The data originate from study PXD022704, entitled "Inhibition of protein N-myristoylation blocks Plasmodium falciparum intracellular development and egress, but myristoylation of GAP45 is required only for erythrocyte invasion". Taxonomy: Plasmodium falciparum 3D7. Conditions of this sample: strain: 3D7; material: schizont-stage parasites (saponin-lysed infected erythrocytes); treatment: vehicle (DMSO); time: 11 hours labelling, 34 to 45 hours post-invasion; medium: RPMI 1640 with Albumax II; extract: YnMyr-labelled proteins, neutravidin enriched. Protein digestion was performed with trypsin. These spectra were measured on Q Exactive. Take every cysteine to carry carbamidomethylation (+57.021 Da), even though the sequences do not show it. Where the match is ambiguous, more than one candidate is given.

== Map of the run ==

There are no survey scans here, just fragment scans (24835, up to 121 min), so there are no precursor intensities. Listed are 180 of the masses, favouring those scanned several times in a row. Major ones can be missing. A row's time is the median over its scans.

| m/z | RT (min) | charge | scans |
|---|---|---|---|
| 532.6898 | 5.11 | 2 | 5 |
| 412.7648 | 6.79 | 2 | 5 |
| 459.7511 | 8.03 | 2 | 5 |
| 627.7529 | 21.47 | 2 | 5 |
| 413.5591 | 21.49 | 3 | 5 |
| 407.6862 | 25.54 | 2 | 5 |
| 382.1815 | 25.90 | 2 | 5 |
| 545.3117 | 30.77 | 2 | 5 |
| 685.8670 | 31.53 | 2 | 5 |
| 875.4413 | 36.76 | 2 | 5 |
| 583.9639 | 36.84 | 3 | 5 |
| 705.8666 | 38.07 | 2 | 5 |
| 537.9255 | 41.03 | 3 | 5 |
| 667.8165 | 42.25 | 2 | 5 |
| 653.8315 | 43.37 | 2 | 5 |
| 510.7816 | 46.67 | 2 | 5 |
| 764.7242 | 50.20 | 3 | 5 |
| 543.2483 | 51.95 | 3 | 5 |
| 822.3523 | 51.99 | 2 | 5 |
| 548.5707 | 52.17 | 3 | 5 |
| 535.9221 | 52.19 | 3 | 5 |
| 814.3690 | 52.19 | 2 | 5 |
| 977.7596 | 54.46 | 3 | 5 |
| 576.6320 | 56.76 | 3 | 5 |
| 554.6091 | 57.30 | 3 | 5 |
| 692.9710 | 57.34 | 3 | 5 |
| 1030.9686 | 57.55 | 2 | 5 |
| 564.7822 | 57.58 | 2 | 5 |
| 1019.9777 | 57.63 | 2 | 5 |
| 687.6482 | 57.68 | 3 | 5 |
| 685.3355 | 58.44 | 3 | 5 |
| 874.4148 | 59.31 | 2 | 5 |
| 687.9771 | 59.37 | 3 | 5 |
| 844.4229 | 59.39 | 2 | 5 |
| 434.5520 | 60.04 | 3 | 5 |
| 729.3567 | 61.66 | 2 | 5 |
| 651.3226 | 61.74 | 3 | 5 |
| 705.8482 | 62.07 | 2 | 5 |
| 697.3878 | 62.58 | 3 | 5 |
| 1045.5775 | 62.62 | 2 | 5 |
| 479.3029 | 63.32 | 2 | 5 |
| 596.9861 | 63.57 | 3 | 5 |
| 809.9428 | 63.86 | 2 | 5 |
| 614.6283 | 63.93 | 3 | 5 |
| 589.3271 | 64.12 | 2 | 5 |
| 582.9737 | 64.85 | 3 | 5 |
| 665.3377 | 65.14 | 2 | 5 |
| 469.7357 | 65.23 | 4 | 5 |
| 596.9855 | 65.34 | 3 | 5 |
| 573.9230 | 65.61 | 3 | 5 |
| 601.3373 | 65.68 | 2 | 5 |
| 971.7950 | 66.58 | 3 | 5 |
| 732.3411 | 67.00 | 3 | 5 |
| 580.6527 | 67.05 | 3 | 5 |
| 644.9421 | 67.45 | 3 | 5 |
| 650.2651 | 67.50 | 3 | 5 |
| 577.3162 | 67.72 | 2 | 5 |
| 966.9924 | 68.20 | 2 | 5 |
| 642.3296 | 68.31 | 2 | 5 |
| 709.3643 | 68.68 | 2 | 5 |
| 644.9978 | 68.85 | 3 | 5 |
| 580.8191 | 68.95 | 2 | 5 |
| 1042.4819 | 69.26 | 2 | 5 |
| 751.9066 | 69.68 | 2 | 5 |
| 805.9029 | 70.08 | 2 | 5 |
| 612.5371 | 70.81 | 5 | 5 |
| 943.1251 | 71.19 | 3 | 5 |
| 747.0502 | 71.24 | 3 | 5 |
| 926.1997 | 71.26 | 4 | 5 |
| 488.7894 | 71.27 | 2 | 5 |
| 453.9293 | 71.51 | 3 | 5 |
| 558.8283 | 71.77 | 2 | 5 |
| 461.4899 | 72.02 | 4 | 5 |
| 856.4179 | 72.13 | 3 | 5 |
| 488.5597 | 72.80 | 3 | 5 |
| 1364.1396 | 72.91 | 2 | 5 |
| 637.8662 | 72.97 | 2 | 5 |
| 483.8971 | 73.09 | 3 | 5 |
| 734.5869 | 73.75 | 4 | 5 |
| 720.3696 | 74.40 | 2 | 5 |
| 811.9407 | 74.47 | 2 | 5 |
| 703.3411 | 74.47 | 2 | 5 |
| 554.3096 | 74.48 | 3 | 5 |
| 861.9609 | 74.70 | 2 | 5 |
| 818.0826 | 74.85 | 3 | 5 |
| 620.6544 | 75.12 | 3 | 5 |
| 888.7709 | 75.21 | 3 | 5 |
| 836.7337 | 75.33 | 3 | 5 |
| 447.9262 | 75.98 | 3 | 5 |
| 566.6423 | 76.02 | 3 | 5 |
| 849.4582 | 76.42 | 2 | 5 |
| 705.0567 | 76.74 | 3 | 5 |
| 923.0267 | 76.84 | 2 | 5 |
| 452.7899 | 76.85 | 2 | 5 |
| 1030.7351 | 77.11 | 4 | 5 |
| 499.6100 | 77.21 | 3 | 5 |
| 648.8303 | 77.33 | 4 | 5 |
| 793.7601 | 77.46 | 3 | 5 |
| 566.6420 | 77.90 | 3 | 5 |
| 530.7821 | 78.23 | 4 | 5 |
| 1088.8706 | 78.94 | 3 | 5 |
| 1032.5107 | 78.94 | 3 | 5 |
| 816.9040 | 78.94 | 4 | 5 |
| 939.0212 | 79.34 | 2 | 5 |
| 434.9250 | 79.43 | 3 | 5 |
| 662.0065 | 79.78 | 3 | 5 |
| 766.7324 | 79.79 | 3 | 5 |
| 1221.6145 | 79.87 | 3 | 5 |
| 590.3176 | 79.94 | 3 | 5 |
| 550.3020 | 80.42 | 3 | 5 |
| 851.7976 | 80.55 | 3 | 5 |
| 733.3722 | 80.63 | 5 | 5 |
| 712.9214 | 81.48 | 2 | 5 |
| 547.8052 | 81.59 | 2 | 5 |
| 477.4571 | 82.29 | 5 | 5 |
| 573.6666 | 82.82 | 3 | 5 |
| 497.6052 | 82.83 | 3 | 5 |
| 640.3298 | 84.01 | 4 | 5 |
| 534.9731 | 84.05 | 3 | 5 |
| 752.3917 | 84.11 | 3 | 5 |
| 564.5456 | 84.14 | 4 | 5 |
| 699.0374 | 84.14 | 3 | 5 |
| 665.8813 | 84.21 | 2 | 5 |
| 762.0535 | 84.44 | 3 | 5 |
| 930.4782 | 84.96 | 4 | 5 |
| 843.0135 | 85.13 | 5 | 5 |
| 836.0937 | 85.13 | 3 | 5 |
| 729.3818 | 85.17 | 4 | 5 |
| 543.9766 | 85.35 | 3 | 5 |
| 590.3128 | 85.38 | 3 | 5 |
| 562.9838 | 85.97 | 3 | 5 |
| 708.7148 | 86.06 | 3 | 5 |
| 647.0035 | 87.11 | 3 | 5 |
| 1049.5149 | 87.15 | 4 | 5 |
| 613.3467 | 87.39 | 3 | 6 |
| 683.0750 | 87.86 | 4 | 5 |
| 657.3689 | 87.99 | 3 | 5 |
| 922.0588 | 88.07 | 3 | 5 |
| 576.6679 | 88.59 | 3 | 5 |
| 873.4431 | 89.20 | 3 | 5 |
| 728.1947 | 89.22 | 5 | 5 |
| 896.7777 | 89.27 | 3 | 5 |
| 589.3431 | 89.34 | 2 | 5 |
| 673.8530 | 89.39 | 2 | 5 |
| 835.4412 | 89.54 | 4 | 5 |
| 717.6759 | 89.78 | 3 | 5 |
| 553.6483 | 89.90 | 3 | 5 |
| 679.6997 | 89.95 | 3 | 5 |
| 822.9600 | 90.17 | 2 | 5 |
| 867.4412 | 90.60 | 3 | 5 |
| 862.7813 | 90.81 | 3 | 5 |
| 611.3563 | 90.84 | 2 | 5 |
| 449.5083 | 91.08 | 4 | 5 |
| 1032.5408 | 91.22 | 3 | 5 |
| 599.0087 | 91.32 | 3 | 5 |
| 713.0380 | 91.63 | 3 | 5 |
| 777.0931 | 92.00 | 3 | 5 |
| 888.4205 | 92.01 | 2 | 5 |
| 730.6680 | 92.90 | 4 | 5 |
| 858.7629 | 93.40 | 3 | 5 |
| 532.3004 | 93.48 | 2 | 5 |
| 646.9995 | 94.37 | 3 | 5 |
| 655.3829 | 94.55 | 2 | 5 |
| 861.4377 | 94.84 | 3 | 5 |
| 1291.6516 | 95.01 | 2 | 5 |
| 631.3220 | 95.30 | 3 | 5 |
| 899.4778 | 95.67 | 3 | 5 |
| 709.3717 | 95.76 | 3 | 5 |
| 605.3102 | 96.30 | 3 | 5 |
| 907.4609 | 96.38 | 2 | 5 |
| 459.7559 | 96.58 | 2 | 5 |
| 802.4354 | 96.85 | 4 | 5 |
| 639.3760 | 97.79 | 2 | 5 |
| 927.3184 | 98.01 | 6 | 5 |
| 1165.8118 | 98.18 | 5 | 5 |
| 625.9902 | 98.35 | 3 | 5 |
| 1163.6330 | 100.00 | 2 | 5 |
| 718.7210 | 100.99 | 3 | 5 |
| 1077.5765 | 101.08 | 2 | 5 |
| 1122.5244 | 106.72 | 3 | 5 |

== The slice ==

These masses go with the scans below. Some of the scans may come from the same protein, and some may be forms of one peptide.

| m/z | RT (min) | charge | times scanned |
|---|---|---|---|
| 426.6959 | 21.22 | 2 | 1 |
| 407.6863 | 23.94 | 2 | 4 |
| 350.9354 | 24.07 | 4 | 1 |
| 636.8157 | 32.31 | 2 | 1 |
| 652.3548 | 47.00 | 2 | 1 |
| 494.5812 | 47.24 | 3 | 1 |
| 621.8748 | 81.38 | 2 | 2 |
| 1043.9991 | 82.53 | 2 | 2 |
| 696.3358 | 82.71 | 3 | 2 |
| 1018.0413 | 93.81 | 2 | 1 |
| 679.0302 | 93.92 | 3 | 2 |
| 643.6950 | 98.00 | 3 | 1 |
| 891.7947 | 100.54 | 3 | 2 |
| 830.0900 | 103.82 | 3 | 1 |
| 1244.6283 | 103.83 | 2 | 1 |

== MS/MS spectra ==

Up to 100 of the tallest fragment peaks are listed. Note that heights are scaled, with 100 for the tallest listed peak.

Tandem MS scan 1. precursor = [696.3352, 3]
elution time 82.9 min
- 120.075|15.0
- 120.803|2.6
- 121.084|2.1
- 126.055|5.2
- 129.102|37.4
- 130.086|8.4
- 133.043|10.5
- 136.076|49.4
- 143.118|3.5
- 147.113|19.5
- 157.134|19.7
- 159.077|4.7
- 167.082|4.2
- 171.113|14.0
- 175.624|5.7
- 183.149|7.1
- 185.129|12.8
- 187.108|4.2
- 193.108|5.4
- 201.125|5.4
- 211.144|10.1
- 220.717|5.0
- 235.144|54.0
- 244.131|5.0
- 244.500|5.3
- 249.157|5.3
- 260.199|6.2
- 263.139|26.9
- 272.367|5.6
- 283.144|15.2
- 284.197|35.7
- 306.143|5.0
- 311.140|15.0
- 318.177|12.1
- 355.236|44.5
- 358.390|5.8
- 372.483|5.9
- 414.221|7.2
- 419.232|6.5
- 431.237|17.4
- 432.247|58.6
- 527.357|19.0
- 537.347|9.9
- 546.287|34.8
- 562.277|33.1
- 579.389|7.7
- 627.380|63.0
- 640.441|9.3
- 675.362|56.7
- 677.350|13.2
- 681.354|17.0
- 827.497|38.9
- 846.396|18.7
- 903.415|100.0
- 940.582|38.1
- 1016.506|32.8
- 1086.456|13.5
Interpretation: YVAAYLMCVLGGNENPSTK (confidence 90%)
Identified fragments:
129.10: y1-H2O+
130.09: y1-NH3+
133.04: Imm-C(cam)
136.08: Imm-Y
147.11: y1+
235.14: a2+
263.14: b2+
306.14: internal-AAY
432.25: y4+
546.29: y5+
681.35: b6+
846.40: y8+
903.42: y9+
1016.51: y10+

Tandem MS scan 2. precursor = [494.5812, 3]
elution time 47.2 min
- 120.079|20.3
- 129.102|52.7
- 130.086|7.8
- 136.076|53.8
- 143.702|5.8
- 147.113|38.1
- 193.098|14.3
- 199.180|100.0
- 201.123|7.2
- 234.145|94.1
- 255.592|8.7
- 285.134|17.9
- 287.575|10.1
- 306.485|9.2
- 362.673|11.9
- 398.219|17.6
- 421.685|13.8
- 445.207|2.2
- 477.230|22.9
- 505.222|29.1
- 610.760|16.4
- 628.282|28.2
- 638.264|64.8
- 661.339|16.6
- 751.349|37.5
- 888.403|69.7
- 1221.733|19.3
Interpretation: IIGYFHISSDDSK (confidence 95%)
Identified fragments:
120.08: Imm-F
129.10: y1-H2O+
130.09: y1-NH3+
136.08: Imm-Y
147.11: y1+
199.18: a2+
201.12: internal-IS
234.15: y2+
285.13: internal-FH
398.22: internal-FHI
505.22: internal-GYFH
628.28: y11++
638.26: y6+
751.35: y7+
888.40: y8+

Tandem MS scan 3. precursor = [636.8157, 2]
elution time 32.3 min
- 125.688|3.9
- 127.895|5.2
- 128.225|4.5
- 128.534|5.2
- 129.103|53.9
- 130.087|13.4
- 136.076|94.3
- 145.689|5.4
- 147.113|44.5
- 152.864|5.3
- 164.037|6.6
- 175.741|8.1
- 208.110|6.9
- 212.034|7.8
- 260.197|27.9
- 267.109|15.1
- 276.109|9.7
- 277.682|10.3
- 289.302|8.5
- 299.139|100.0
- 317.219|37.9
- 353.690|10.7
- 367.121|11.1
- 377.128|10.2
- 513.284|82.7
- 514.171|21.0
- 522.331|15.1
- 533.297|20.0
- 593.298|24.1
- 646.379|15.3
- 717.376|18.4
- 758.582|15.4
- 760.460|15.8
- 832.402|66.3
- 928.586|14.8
Interpretation: SCHELITDGLK (confidence 99%)
Identified fragments:
129.10: y1-H2O+
130.09: y1-NH3+
147.11: y1+
260.20: y2+
317.22: y3+
367.12: b3-H2O+
513.28: y9++
514.17: b4+
533.30: y5+
593.30: y10++
646.38: y6+

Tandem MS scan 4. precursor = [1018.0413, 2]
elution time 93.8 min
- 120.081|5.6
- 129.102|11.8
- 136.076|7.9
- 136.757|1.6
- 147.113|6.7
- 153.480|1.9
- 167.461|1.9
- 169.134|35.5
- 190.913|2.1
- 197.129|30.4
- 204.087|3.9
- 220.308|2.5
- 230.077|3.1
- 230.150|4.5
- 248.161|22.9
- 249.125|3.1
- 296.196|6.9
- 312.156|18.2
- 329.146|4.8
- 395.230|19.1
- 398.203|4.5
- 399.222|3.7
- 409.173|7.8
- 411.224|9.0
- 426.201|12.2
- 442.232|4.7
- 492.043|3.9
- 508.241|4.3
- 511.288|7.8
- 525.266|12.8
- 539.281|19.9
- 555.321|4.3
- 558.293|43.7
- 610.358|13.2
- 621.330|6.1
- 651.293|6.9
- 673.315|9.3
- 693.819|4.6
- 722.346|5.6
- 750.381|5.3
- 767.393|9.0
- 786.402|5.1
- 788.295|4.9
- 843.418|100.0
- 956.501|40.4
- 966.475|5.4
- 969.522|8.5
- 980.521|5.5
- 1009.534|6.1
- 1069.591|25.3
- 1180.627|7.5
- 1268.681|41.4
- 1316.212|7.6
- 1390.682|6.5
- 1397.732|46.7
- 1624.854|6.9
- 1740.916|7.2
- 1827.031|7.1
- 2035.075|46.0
Interpretation: VPVDNLEAQLIGLDYFTK (confidence 99%)
Identified fragments:
120.08: Imm-F
129.10: y1-H2O+
136.08: Imm-Y
147.11: y1+
169.13: a2+
197.13: b2+
230.08: internal-DN
230.15: y2-H2O+
248.16: y2+
249.13: internal-FT
296.20: b3+
312.16: internal-PVD
329.15: internal-VDN
395.23: y3+
399.22: internal-IGLD
411.22: b4+
426.20: internal-PVDN
442.23: internal-VDNL
508.24: b5-NH3+
525.27: b5+
539.28: internal-PVDNL
558.29: y4+
621.33: b6-NH3+
673.32: y5+
767.39: b7+
786.40: y6+
843.42: y7+
956.50: y8+
966.48: b9+
1009.53: precursor-NH3++
1069.59: y9+
1180.63: y10-NH3+
1268.68: y11+
1397.73: y12+
1624.85: y14+
2035.08: precursor+

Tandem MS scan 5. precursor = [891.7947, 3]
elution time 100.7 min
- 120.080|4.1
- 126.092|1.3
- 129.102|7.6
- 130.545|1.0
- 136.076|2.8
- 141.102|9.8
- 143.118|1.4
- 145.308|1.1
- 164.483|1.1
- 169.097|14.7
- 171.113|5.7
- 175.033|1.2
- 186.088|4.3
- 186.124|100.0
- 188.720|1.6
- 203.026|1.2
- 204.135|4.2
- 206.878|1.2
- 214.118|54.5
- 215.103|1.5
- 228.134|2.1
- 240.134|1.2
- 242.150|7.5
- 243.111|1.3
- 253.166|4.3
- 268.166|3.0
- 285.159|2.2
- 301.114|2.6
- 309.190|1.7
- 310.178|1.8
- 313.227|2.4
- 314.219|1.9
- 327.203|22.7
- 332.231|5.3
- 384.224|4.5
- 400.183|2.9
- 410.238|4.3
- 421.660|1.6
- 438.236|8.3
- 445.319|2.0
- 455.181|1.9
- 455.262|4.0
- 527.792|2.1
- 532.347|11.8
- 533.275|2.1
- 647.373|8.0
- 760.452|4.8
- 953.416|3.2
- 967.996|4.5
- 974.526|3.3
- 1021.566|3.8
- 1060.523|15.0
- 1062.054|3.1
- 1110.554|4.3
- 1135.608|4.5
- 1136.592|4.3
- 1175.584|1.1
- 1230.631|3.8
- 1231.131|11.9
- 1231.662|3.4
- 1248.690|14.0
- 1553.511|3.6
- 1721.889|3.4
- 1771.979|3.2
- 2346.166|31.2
Interpretation: NVLGAVNADVEDEVLNNFIDSLKGK (confidence 99%)
Identified fragments:
120.08: Imm-F
129.10: y1-H2O+
143.12: internal-LG-CO
171.11: internal-LG
186.09: internal-NA
186.12: a2+
204.14: y2+
214.12: b2+
215.10: internal-DV
228.13: internal-LN
242.15: internal-LGA
301.11: internal-NAD
309.19: b3-H2O+
310.18: b3-NH3+
314.22: y3-H2O+
327.20: b3+
332.23: y3+
384.22: b4+
400.18: internal-VNAD
438.24: b5-NH3+
445.32: y4+
455.26: b5+
532.35: y5+
647.37: y6+
760.45: y7+
968.00: y17++
1021.57: y9+
1060.52: y19++
1135.61: y10+
1136.59: y21-H2O++
1230.63: y23++
1231.66: y11-NH3+
1248.69: y11+

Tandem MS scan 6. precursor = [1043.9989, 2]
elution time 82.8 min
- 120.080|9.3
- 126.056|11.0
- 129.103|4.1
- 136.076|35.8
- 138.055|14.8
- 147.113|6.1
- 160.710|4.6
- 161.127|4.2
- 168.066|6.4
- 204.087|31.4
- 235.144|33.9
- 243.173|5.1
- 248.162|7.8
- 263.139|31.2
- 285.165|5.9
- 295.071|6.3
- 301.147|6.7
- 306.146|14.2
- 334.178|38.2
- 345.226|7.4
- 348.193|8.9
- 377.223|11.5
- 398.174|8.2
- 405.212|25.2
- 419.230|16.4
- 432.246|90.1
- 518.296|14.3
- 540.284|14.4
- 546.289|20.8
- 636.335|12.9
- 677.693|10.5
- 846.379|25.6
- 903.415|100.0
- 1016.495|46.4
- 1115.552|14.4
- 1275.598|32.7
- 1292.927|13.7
Same neutral mass as scan 1, in a different charge state and at about the same time. Recurring here: scan 1's b2+, y1+, y4+, y5+, y8+, y9+ and y10+.
Interpretation: YVAAYLMCVLGGNENPSTK (confidence 98%)
Identified fragments:
129.10: y1-H2O+
136.08: Imm-Y
147.11: y1+
235.14: a2+
248.16: y2+
263.14: b2+
306.15: internal-AAY
334.18: b3+
348.19: internal-AYL
405.21: b4+
419.23: internal-AAYL
432.25: y4+
546.29: y5+
846.38: y8+
903.42: y9+
1016.50: y10+
1115.55: y11+
1275.60: y12+

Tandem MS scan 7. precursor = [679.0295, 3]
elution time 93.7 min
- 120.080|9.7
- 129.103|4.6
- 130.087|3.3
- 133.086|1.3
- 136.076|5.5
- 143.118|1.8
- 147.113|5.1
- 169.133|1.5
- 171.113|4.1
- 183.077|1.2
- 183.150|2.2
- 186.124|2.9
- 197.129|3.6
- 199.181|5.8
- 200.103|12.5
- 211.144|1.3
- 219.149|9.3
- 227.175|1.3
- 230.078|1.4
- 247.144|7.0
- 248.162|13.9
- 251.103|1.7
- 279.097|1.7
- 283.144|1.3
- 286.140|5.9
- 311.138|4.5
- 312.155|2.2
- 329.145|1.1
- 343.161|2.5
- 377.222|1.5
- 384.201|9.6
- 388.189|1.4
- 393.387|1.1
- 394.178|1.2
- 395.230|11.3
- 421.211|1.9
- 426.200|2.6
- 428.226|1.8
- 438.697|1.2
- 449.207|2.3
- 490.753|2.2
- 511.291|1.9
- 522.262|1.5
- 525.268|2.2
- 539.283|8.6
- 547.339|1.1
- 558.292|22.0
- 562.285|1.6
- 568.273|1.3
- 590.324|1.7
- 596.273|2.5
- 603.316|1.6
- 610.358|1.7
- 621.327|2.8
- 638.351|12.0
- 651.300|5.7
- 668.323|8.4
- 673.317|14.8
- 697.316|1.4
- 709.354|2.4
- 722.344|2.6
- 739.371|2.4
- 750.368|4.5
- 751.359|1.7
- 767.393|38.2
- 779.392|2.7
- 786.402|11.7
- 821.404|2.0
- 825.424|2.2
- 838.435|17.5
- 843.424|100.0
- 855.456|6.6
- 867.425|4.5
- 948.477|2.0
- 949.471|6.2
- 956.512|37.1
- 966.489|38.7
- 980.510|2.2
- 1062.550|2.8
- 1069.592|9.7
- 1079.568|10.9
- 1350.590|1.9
The same neutral mass as scan 4, in a different charge state and at about the same time. The peaks in common include scan 4's y2+, y3+, y4+, y5+, y6+, y7+, y8+ and y9+.
Interpretation: VPVDNLEAQLIGLDYFTK (confidence 99%)
Identified fragments:
120.08: Imm-F
129.10: y1-H2O+
130.09: y1-NH3+
136.08: Imm-Y
143.12: internal-IG-CO
147.11: y1+
169.13: a2+
171.11: internal-IG
197.13: b2+
199.18: internal-LI-CO
200.10: internal-AQ
227.18: internal-LI
230.08: internal-DN
248.16: y2+
251.10: internal-DY-CO
279.10: internal-DY
283.14: internal-YF-CO
286.14: internal-GLD
311.14: internal-YF
312.16: internal-PVD
329.15: internal-VDN
343.16: internal-DNL
377.22: y3-H2O+
395.23: y3+
426.20: internal-PVDN
525.27: b5+
539.28: internal-PVDNL
558.29: y4+
590.32: y10-H2O++
610.36: a6+
621.33: b6-NH3+
638.35: b6+
668.32: internal-PVDNLE
673.32: y5+
750.37: b7-NH3+
767.39: b7+
786.40: y6+
821.40: b8-NH3+
825.42: y7-H2O+
838.44: b8+
843.42: y7+
948.48: b9-H2O+
949.47: b9-NH3+
956.51: y8+
966.49: b9+
1062.55: b10-NH3+
1069.59: y9+
1079.57: b10+

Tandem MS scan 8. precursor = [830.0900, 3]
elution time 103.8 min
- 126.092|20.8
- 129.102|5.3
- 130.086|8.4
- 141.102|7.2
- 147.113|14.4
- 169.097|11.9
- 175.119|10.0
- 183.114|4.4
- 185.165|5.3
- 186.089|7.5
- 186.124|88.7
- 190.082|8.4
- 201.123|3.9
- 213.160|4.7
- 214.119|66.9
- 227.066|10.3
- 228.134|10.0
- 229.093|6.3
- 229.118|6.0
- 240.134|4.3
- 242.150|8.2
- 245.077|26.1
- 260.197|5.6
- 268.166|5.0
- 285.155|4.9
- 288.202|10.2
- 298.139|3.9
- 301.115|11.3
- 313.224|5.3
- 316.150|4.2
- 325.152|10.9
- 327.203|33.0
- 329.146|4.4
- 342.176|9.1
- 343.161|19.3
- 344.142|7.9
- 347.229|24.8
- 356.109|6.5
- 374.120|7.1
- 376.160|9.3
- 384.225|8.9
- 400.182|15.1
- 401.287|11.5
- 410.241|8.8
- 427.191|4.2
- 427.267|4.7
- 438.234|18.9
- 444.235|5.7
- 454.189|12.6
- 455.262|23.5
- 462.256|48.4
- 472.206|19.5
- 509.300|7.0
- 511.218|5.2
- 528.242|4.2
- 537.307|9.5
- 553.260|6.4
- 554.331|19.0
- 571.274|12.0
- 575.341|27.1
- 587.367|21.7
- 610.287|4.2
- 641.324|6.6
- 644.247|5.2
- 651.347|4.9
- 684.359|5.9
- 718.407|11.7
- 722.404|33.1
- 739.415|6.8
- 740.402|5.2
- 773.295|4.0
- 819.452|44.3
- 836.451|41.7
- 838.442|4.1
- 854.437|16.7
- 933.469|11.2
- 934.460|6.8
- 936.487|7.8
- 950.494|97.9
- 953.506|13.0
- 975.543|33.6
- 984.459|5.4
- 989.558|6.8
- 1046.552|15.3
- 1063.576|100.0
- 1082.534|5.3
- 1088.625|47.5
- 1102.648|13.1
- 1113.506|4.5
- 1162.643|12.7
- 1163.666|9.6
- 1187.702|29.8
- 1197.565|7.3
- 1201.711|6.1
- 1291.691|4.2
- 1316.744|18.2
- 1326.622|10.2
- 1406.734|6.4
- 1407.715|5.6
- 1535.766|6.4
Compared with scan 5, this peptide measures about 185.11 Da lighter. Shared peaks include scan 5's b2+, b3+, b4+ and b5+. Moved by the same mass: scan 5's y3+ to 147.11 (y1+ here), y4+ to 260.20 (y2+ here), y5+ to 347.23 (y3+ here), y6+ to 462.26 (y4+ here), y7+ to 575.34 (y5+ here).
Interpretation: NVLGAVNADVEDEVLNNFIDSLK (confidence 99%)
Identified fragments:
129.10: y1-H2O+
130.09: y1-NH3+
147.11: y1+
183.11: internal-SL-H2O
185.17: internal-VL-CO
186.09: internal-NA
186.12: a2+
201.12: internal-SL
213.16: internal-VL
214.12: b2+
227.07: internal-ED-H2O
228.13: internal-LN
229.09: internal-NN
229.12: internal-VE
242.15: internal-LGA
245.08: internal-ED
260.20: y2+
285.16: internal-AVN
298.14: internal-IDS-H2O
301.12: internal-NAD
316.15: internal-IDS
327.20: b3+
342.18: internal-LNN
347.23: y3+
356.11: internal-EDE-H2O
374.12: internal-EDE
376.16: internal-NNF
384.23: b4+
400.18: internal-VNAD
427.27: a5+
438.23: b5-NH3+
455.26: b5+
462.26: y4+
537.31: b6-NH3+
554.33: b6+
575.34: y5+
651.35: b7-NH3+
722.40: y6+
739.42: b8+
836.45: y7+
854.44: b9+
933.47: y8-NH3+
936.49: b10-NH3+
950.49: y8+
953.51: b10+
1046.55: y9-NH3+
1063.58: y9+
1162.64: y10+
1197.57: b12+
1291.69: y11+
1326.62: b13+
1535.77: y13+

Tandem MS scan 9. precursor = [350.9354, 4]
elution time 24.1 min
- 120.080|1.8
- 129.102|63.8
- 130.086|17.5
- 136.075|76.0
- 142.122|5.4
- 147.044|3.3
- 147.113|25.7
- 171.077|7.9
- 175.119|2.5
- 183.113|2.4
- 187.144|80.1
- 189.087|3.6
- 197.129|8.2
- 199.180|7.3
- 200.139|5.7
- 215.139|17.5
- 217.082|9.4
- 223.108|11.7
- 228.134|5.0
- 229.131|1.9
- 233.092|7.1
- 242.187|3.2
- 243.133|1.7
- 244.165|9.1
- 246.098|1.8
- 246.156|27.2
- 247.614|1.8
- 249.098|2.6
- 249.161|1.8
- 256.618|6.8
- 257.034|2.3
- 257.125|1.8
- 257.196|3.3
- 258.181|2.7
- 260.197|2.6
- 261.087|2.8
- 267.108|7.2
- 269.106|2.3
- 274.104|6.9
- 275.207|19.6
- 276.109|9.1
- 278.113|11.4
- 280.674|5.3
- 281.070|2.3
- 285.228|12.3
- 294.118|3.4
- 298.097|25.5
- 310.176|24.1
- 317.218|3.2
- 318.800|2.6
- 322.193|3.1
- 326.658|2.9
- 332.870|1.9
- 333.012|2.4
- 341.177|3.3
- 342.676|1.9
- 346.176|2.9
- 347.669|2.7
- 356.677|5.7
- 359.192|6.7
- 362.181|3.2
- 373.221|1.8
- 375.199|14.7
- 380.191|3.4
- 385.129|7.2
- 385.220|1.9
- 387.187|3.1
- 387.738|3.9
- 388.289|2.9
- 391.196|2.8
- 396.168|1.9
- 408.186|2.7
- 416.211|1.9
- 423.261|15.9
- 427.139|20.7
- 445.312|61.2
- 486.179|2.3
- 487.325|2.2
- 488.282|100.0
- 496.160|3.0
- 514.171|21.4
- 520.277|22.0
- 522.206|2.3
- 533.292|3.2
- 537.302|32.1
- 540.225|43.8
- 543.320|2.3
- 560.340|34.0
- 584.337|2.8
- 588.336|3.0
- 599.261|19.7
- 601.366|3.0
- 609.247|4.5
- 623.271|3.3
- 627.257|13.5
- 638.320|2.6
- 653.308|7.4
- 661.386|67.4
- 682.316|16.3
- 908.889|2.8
Against scan 3, the neutral mass is about 128.10 Da heavier. Shared peaks include that scan's b4+ and y1+. Shifted by that mass: that scan's y2+ to 388.29 (y3+ here), y3+ to 445.31 (y4+ here), y5+ to 661.39 (y6+ here).
Interpretation: SCHELITDGLKK (confidence 99%)
Identified fragments:
129.10: y1-H2O+
130.09: y1-NH3+
147.11: y1+
257.20: y2-H2O+
258.18: y2-NH3+
274.10: internal-TDG
275.21: y2+
280.67: y5++
322.19: y6-H2O++
362.18: internal-HEL-H2O
380.19: internal-HEL
385.13: b3+
385.22: y10+++
387.19: internal-ITDG
387.74: y7++
388.29: y3+
427.14: internal-CHE
445.31: y4+
486.18: a4+
496.16: b4-H2O+
514.17: b4+
540.23: internal-CHEL
560.34: y5+
599.26: a5+
609.25: b5-H2O+
627.26: b5+
661.39: y6+

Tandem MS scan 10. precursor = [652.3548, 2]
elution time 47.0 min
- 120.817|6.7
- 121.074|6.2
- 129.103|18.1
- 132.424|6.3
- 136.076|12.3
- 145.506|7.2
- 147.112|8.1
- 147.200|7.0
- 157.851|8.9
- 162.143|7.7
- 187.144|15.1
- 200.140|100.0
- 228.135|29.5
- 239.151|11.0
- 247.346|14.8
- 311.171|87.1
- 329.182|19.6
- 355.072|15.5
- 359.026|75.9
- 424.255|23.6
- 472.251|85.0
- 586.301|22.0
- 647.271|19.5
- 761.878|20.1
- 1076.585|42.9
Interpretation: NITIIYNPNNK (confidence 90%)
Identified fragments:
129.10: y1-H2O+
136.08: Imm-Y
147.11: y1+
200.14: a2+
228.14: b2+
311.17: b3-H2O+
329.18: b3+
424.26: b4-H2O+
472.25: y4+
586.30: y5+
1076.59: y9+

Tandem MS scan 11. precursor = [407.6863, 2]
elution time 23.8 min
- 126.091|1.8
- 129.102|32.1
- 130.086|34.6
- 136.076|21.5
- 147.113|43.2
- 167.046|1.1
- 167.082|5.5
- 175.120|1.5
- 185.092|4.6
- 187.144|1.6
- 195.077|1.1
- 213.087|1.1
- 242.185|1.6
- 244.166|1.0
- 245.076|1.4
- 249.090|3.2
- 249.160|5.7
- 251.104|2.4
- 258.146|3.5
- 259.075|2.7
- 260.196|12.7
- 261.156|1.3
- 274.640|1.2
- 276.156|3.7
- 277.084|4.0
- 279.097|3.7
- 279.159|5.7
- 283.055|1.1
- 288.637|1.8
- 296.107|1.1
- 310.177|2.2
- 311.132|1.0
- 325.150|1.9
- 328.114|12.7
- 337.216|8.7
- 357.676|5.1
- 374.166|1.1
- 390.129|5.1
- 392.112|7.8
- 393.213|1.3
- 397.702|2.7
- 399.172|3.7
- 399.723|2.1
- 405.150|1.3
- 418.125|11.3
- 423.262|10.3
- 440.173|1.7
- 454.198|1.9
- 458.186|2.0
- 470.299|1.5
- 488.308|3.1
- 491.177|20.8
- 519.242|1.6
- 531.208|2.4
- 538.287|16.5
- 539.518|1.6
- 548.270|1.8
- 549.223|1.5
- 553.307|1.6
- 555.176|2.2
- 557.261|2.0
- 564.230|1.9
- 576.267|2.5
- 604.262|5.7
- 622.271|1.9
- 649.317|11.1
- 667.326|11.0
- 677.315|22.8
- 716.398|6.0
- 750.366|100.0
Interpretation: none found

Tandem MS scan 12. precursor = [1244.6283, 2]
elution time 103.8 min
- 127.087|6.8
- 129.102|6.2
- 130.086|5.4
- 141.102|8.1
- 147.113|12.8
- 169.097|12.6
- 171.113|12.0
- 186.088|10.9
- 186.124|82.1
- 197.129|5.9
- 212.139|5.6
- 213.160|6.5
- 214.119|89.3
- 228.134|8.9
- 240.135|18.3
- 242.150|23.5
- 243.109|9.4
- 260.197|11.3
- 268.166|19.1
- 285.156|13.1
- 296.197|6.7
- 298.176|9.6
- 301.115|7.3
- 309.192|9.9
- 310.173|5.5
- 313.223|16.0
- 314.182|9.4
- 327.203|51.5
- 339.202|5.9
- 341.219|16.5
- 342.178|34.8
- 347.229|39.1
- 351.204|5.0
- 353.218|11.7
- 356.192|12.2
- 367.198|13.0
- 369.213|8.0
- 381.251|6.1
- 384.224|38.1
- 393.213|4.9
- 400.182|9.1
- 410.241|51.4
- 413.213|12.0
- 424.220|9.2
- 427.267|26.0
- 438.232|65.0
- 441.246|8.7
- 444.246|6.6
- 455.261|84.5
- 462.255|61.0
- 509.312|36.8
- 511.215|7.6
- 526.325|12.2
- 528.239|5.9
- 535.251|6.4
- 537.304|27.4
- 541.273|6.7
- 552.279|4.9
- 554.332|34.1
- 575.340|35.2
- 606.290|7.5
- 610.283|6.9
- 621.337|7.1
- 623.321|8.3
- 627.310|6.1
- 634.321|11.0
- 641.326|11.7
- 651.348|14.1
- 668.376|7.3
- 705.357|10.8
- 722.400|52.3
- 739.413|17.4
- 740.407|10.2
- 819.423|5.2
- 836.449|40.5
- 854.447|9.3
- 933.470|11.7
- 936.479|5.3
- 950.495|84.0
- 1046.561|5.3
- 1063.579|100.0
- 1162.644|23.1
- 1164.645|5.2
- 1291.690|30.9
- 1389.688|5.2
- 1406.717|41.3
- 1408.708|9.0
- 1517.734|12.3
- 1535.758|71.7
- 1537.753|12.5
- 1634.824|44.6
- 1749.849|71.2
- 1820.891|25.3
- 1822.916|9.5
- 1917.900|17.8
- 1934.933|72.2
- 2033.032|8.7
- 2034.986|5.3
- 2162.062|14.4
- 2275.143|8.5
Same neutral mass as scan 8, at another charge and at about the same time. Shared peaks include scan 8's y4+, y5+, y7+, y8+, y9+, y10+, y11+ and y13+.
Interpretation: NVLGAVNADVEDEVLNNFIDSLK (confidence 99%)
Identified fragments:
129.10: y1-H2O+
130.09: y1-NH3+
147.11: y1+
171.11: internal-LG
186.09: internal-NA
186.12: a2+
213.16: internal-VL
214.12: b2+
228.13: internal-LN
242.15: internal-LGA
260.20: y2+
285.16: internal-AVN
301.12: internal-NAD
309.19: b3-H2O+
310.17: b3-NH3+
327.20: b3+
341.22: internal-VLGA
342.18: internal-LNN
347.23: y3+
356.19: internal-AVNA
367.20: b4-NH3+
384.22: b4+
400.18: internal-VNAD
427.27: a5+
438.23: b5-NH3+
441.25: internal-VLNN
444.25: y4-H2O+
455.26: b5+
462.26: y4+
537.30: b6-NH3+
554.33: b6+
575.34: y5+
651.35: b7-NH3+
668.38: b7+
739.41: b8+
819.42: y7-NH3+
836.45: y7+
933.47: y8-NH3+
936.48: b10-NH3+
950.50: y8+
1046.56: y9-NH3+
1063.58: y9+
1162.64: y10+
1291.69: y11+
1389.69: y12-NH3+
1406.72: y12+
1535.76: y13+
1634.82: y14+
1749.85: y15+
1820.89: y16+
1917.90: y17-NH3+
1934.93: y17+
2162.06: y20+
2275.14: y21+

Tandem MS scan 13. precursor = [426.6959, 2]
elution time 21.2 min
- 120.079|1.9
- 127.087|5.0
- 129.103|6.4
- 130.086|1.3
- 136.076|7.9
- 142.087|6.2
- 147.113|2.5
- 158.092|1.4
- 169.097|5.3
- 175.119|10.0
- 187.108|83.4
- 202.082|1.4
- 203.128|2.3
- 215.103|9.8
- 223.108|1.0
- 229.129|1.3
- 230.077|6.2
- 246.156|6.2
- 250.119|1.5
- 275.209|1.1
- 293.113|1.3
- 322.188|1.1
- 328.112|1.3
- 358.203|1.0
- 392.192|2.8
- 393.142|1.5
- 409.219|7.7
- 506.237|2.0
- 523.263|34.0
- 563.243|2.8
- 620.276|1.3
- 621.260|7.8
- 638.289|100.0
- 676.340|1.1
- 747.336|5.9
Interpretation: DVDNYAR (confidence 99%)
Identified fragments:
136.08: Imm-Y
158.09: y1-NH3+
175.12: y1+
187.11: a2+
202.08: internal-DN-CO
215.10: b2+
229.13: y2-NH3+
230.08: internal-DN
246.16: y2+
392.19: y3-NH3+
393.14: internal-DNY
409.22: y3+
506.24: y4-NH3+
523.26: y4+
620.28: y5-H2O+
621.26: y5-NH3+
638.29: y5+

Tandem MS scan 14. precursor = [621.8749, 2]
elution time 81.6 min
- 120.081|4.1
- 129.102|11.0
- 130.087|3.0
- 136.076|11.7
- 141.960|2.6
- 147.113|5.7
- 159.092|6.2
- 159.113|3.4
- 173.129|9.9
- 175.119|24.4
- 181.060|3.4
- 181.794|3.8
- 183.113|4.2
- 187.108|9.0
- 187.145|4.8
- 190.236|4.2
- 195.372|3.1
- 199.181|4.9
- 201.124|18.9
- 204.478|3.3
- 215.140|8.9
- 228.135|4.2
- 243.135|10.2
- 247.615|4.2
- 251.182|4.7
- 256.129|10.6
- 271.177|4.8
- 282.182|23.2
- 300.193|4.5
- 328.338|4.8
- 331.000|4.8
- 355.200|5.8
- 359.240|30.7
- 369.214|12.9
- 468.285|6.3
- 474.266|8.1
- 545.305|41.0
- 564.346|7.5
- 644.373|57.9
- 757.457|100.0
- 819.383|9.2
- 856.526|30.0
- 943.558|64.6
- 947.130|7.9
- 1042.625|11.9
Interpretation: LSVSVLVADAIR (confidence 99%)
Identified fragments:
159.11: internal-SV-CO
173.13: a2+
175.12: y1+
183.11: b2-H2O+
187.11: internal-SV
201.12: b2+
271.18: y2-NH3+
282.18: b3-H2O+
300.19: b3+
359.24: y3+
369.21: b4-H2O+
468.29: b5-H2O+
474.27: y4+
545.31: y5+
644.37: y6+
757.46: y7+
856.53: y8+
943.56: y9+
1042.63: y10+

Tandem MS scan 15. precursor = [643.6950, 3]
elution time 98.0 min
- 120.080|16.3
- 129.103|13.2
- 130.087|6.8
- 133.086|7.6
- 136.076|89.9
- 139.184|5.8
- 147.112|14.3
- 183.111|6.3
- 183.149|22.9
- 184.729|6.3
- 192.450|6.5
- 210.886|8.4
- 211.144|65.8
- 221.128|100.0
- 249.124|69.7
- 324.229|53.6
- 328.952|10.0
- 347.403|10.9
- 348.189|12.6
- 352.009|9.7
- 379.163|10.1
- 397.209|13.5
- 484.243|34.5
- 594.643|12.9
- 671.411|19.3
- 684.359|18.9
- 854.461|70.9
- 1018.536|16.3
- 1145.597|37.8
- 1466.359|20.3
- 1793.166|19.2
Interpretation: TFVPLIIGAYGLSLSSYK (confidence 99%)
Identified fragments:
120.08: Imm-F
129.10: y1-H2O+
130.09: y1-NH3+
136.08: Imm-Y
147.11: y1+
183.15: internal-PL-CO
211.14: internal-PL
221.13: a2+
249.12: b2+
324.23: internal-PLI
348.19: b3+
397.21: y3+
484.24: y4+
671.41: b6+
684.36: y6+
854.46: y8+
1145.60: y11+

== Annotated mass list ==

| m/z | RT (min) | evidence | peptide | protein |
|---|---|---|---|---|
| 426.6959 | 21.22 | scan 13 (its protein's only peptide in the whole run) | DVDNYAR | Membrane associated histidine-rich protein 1 (C0H5L9) (rests on one peptide) |
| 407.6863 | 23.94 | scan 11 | no label | - |
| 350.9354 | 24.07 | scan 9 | SCHELITDGLKK | MAL3P3.19 |
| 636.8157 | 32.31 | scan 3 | SCHELITDGLK | MAL3P3.19 |
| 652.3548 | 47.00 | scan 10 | NITIIYNPNNK | Uncharacterized protein (Q8I334) |
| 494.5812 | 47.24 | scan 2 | IIGYFHISSDDSK | ER membrane protein complex subunit 8, putative (Q8IHW7) |
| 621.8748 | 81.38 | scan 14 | LSVSVLVADAIR | ribose-phosphate diphosphokinase (Q8IE67) |
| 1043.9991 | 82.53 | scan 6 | YVAAYLMCVLGGNENPSTK | MAL3P3.19 |
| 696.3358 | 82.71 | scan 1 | YVAAYLMCVLGGNENPSTK | MAL3P3.19 |
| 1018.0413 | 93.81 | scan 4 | VPVDNLEAQLIGLDYFTK | ribose-phosphate diphosphokinase (Q8IE67) |
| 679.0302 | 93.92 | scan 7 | VPVDNLEAQLIGLDYFTK | ribose-phosphate diphosphokinase (Q8IE67) |
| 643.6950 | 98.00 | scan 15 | TFVPLIIGAYGLSLSSYK | Uncharacterized protein (Q8I334) |
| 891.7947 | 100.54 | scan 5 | NVLGAVNADVEDEVLNNFIDSLKGK | MAL3P3.19 |
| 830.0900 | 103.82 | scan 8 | NVLGAVNADVEDEVLNNFIDSLK | MAL3P3.19 |
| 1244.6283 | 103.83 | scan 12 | NVLGAVNADVEDEVLNNFIDSLK | MAL3P3.19 |

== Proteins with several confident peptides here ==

- Scans 1, 3, 5, 6, 8, 9 and 12: 5 peptides of Large ribosomal subunit protein P2 (MAL3P3.19, O00806). These scans cover residues 5-23 and 27-63 of its 112 residues.
- Scans 4, 7 and 14: 2 peptides of ribose-phosphate diphosphokinase (PF3D7_1325100, Q8IE67). These scans cover residues 256-273 and 410-421 of its 437 residues.
- Scans 10 and 15: 2 peptides of Uncharacterized protein (PF3D7_0911800, Q8I334). These scans cover residues 6-23 and 125-135 of its 276 residues.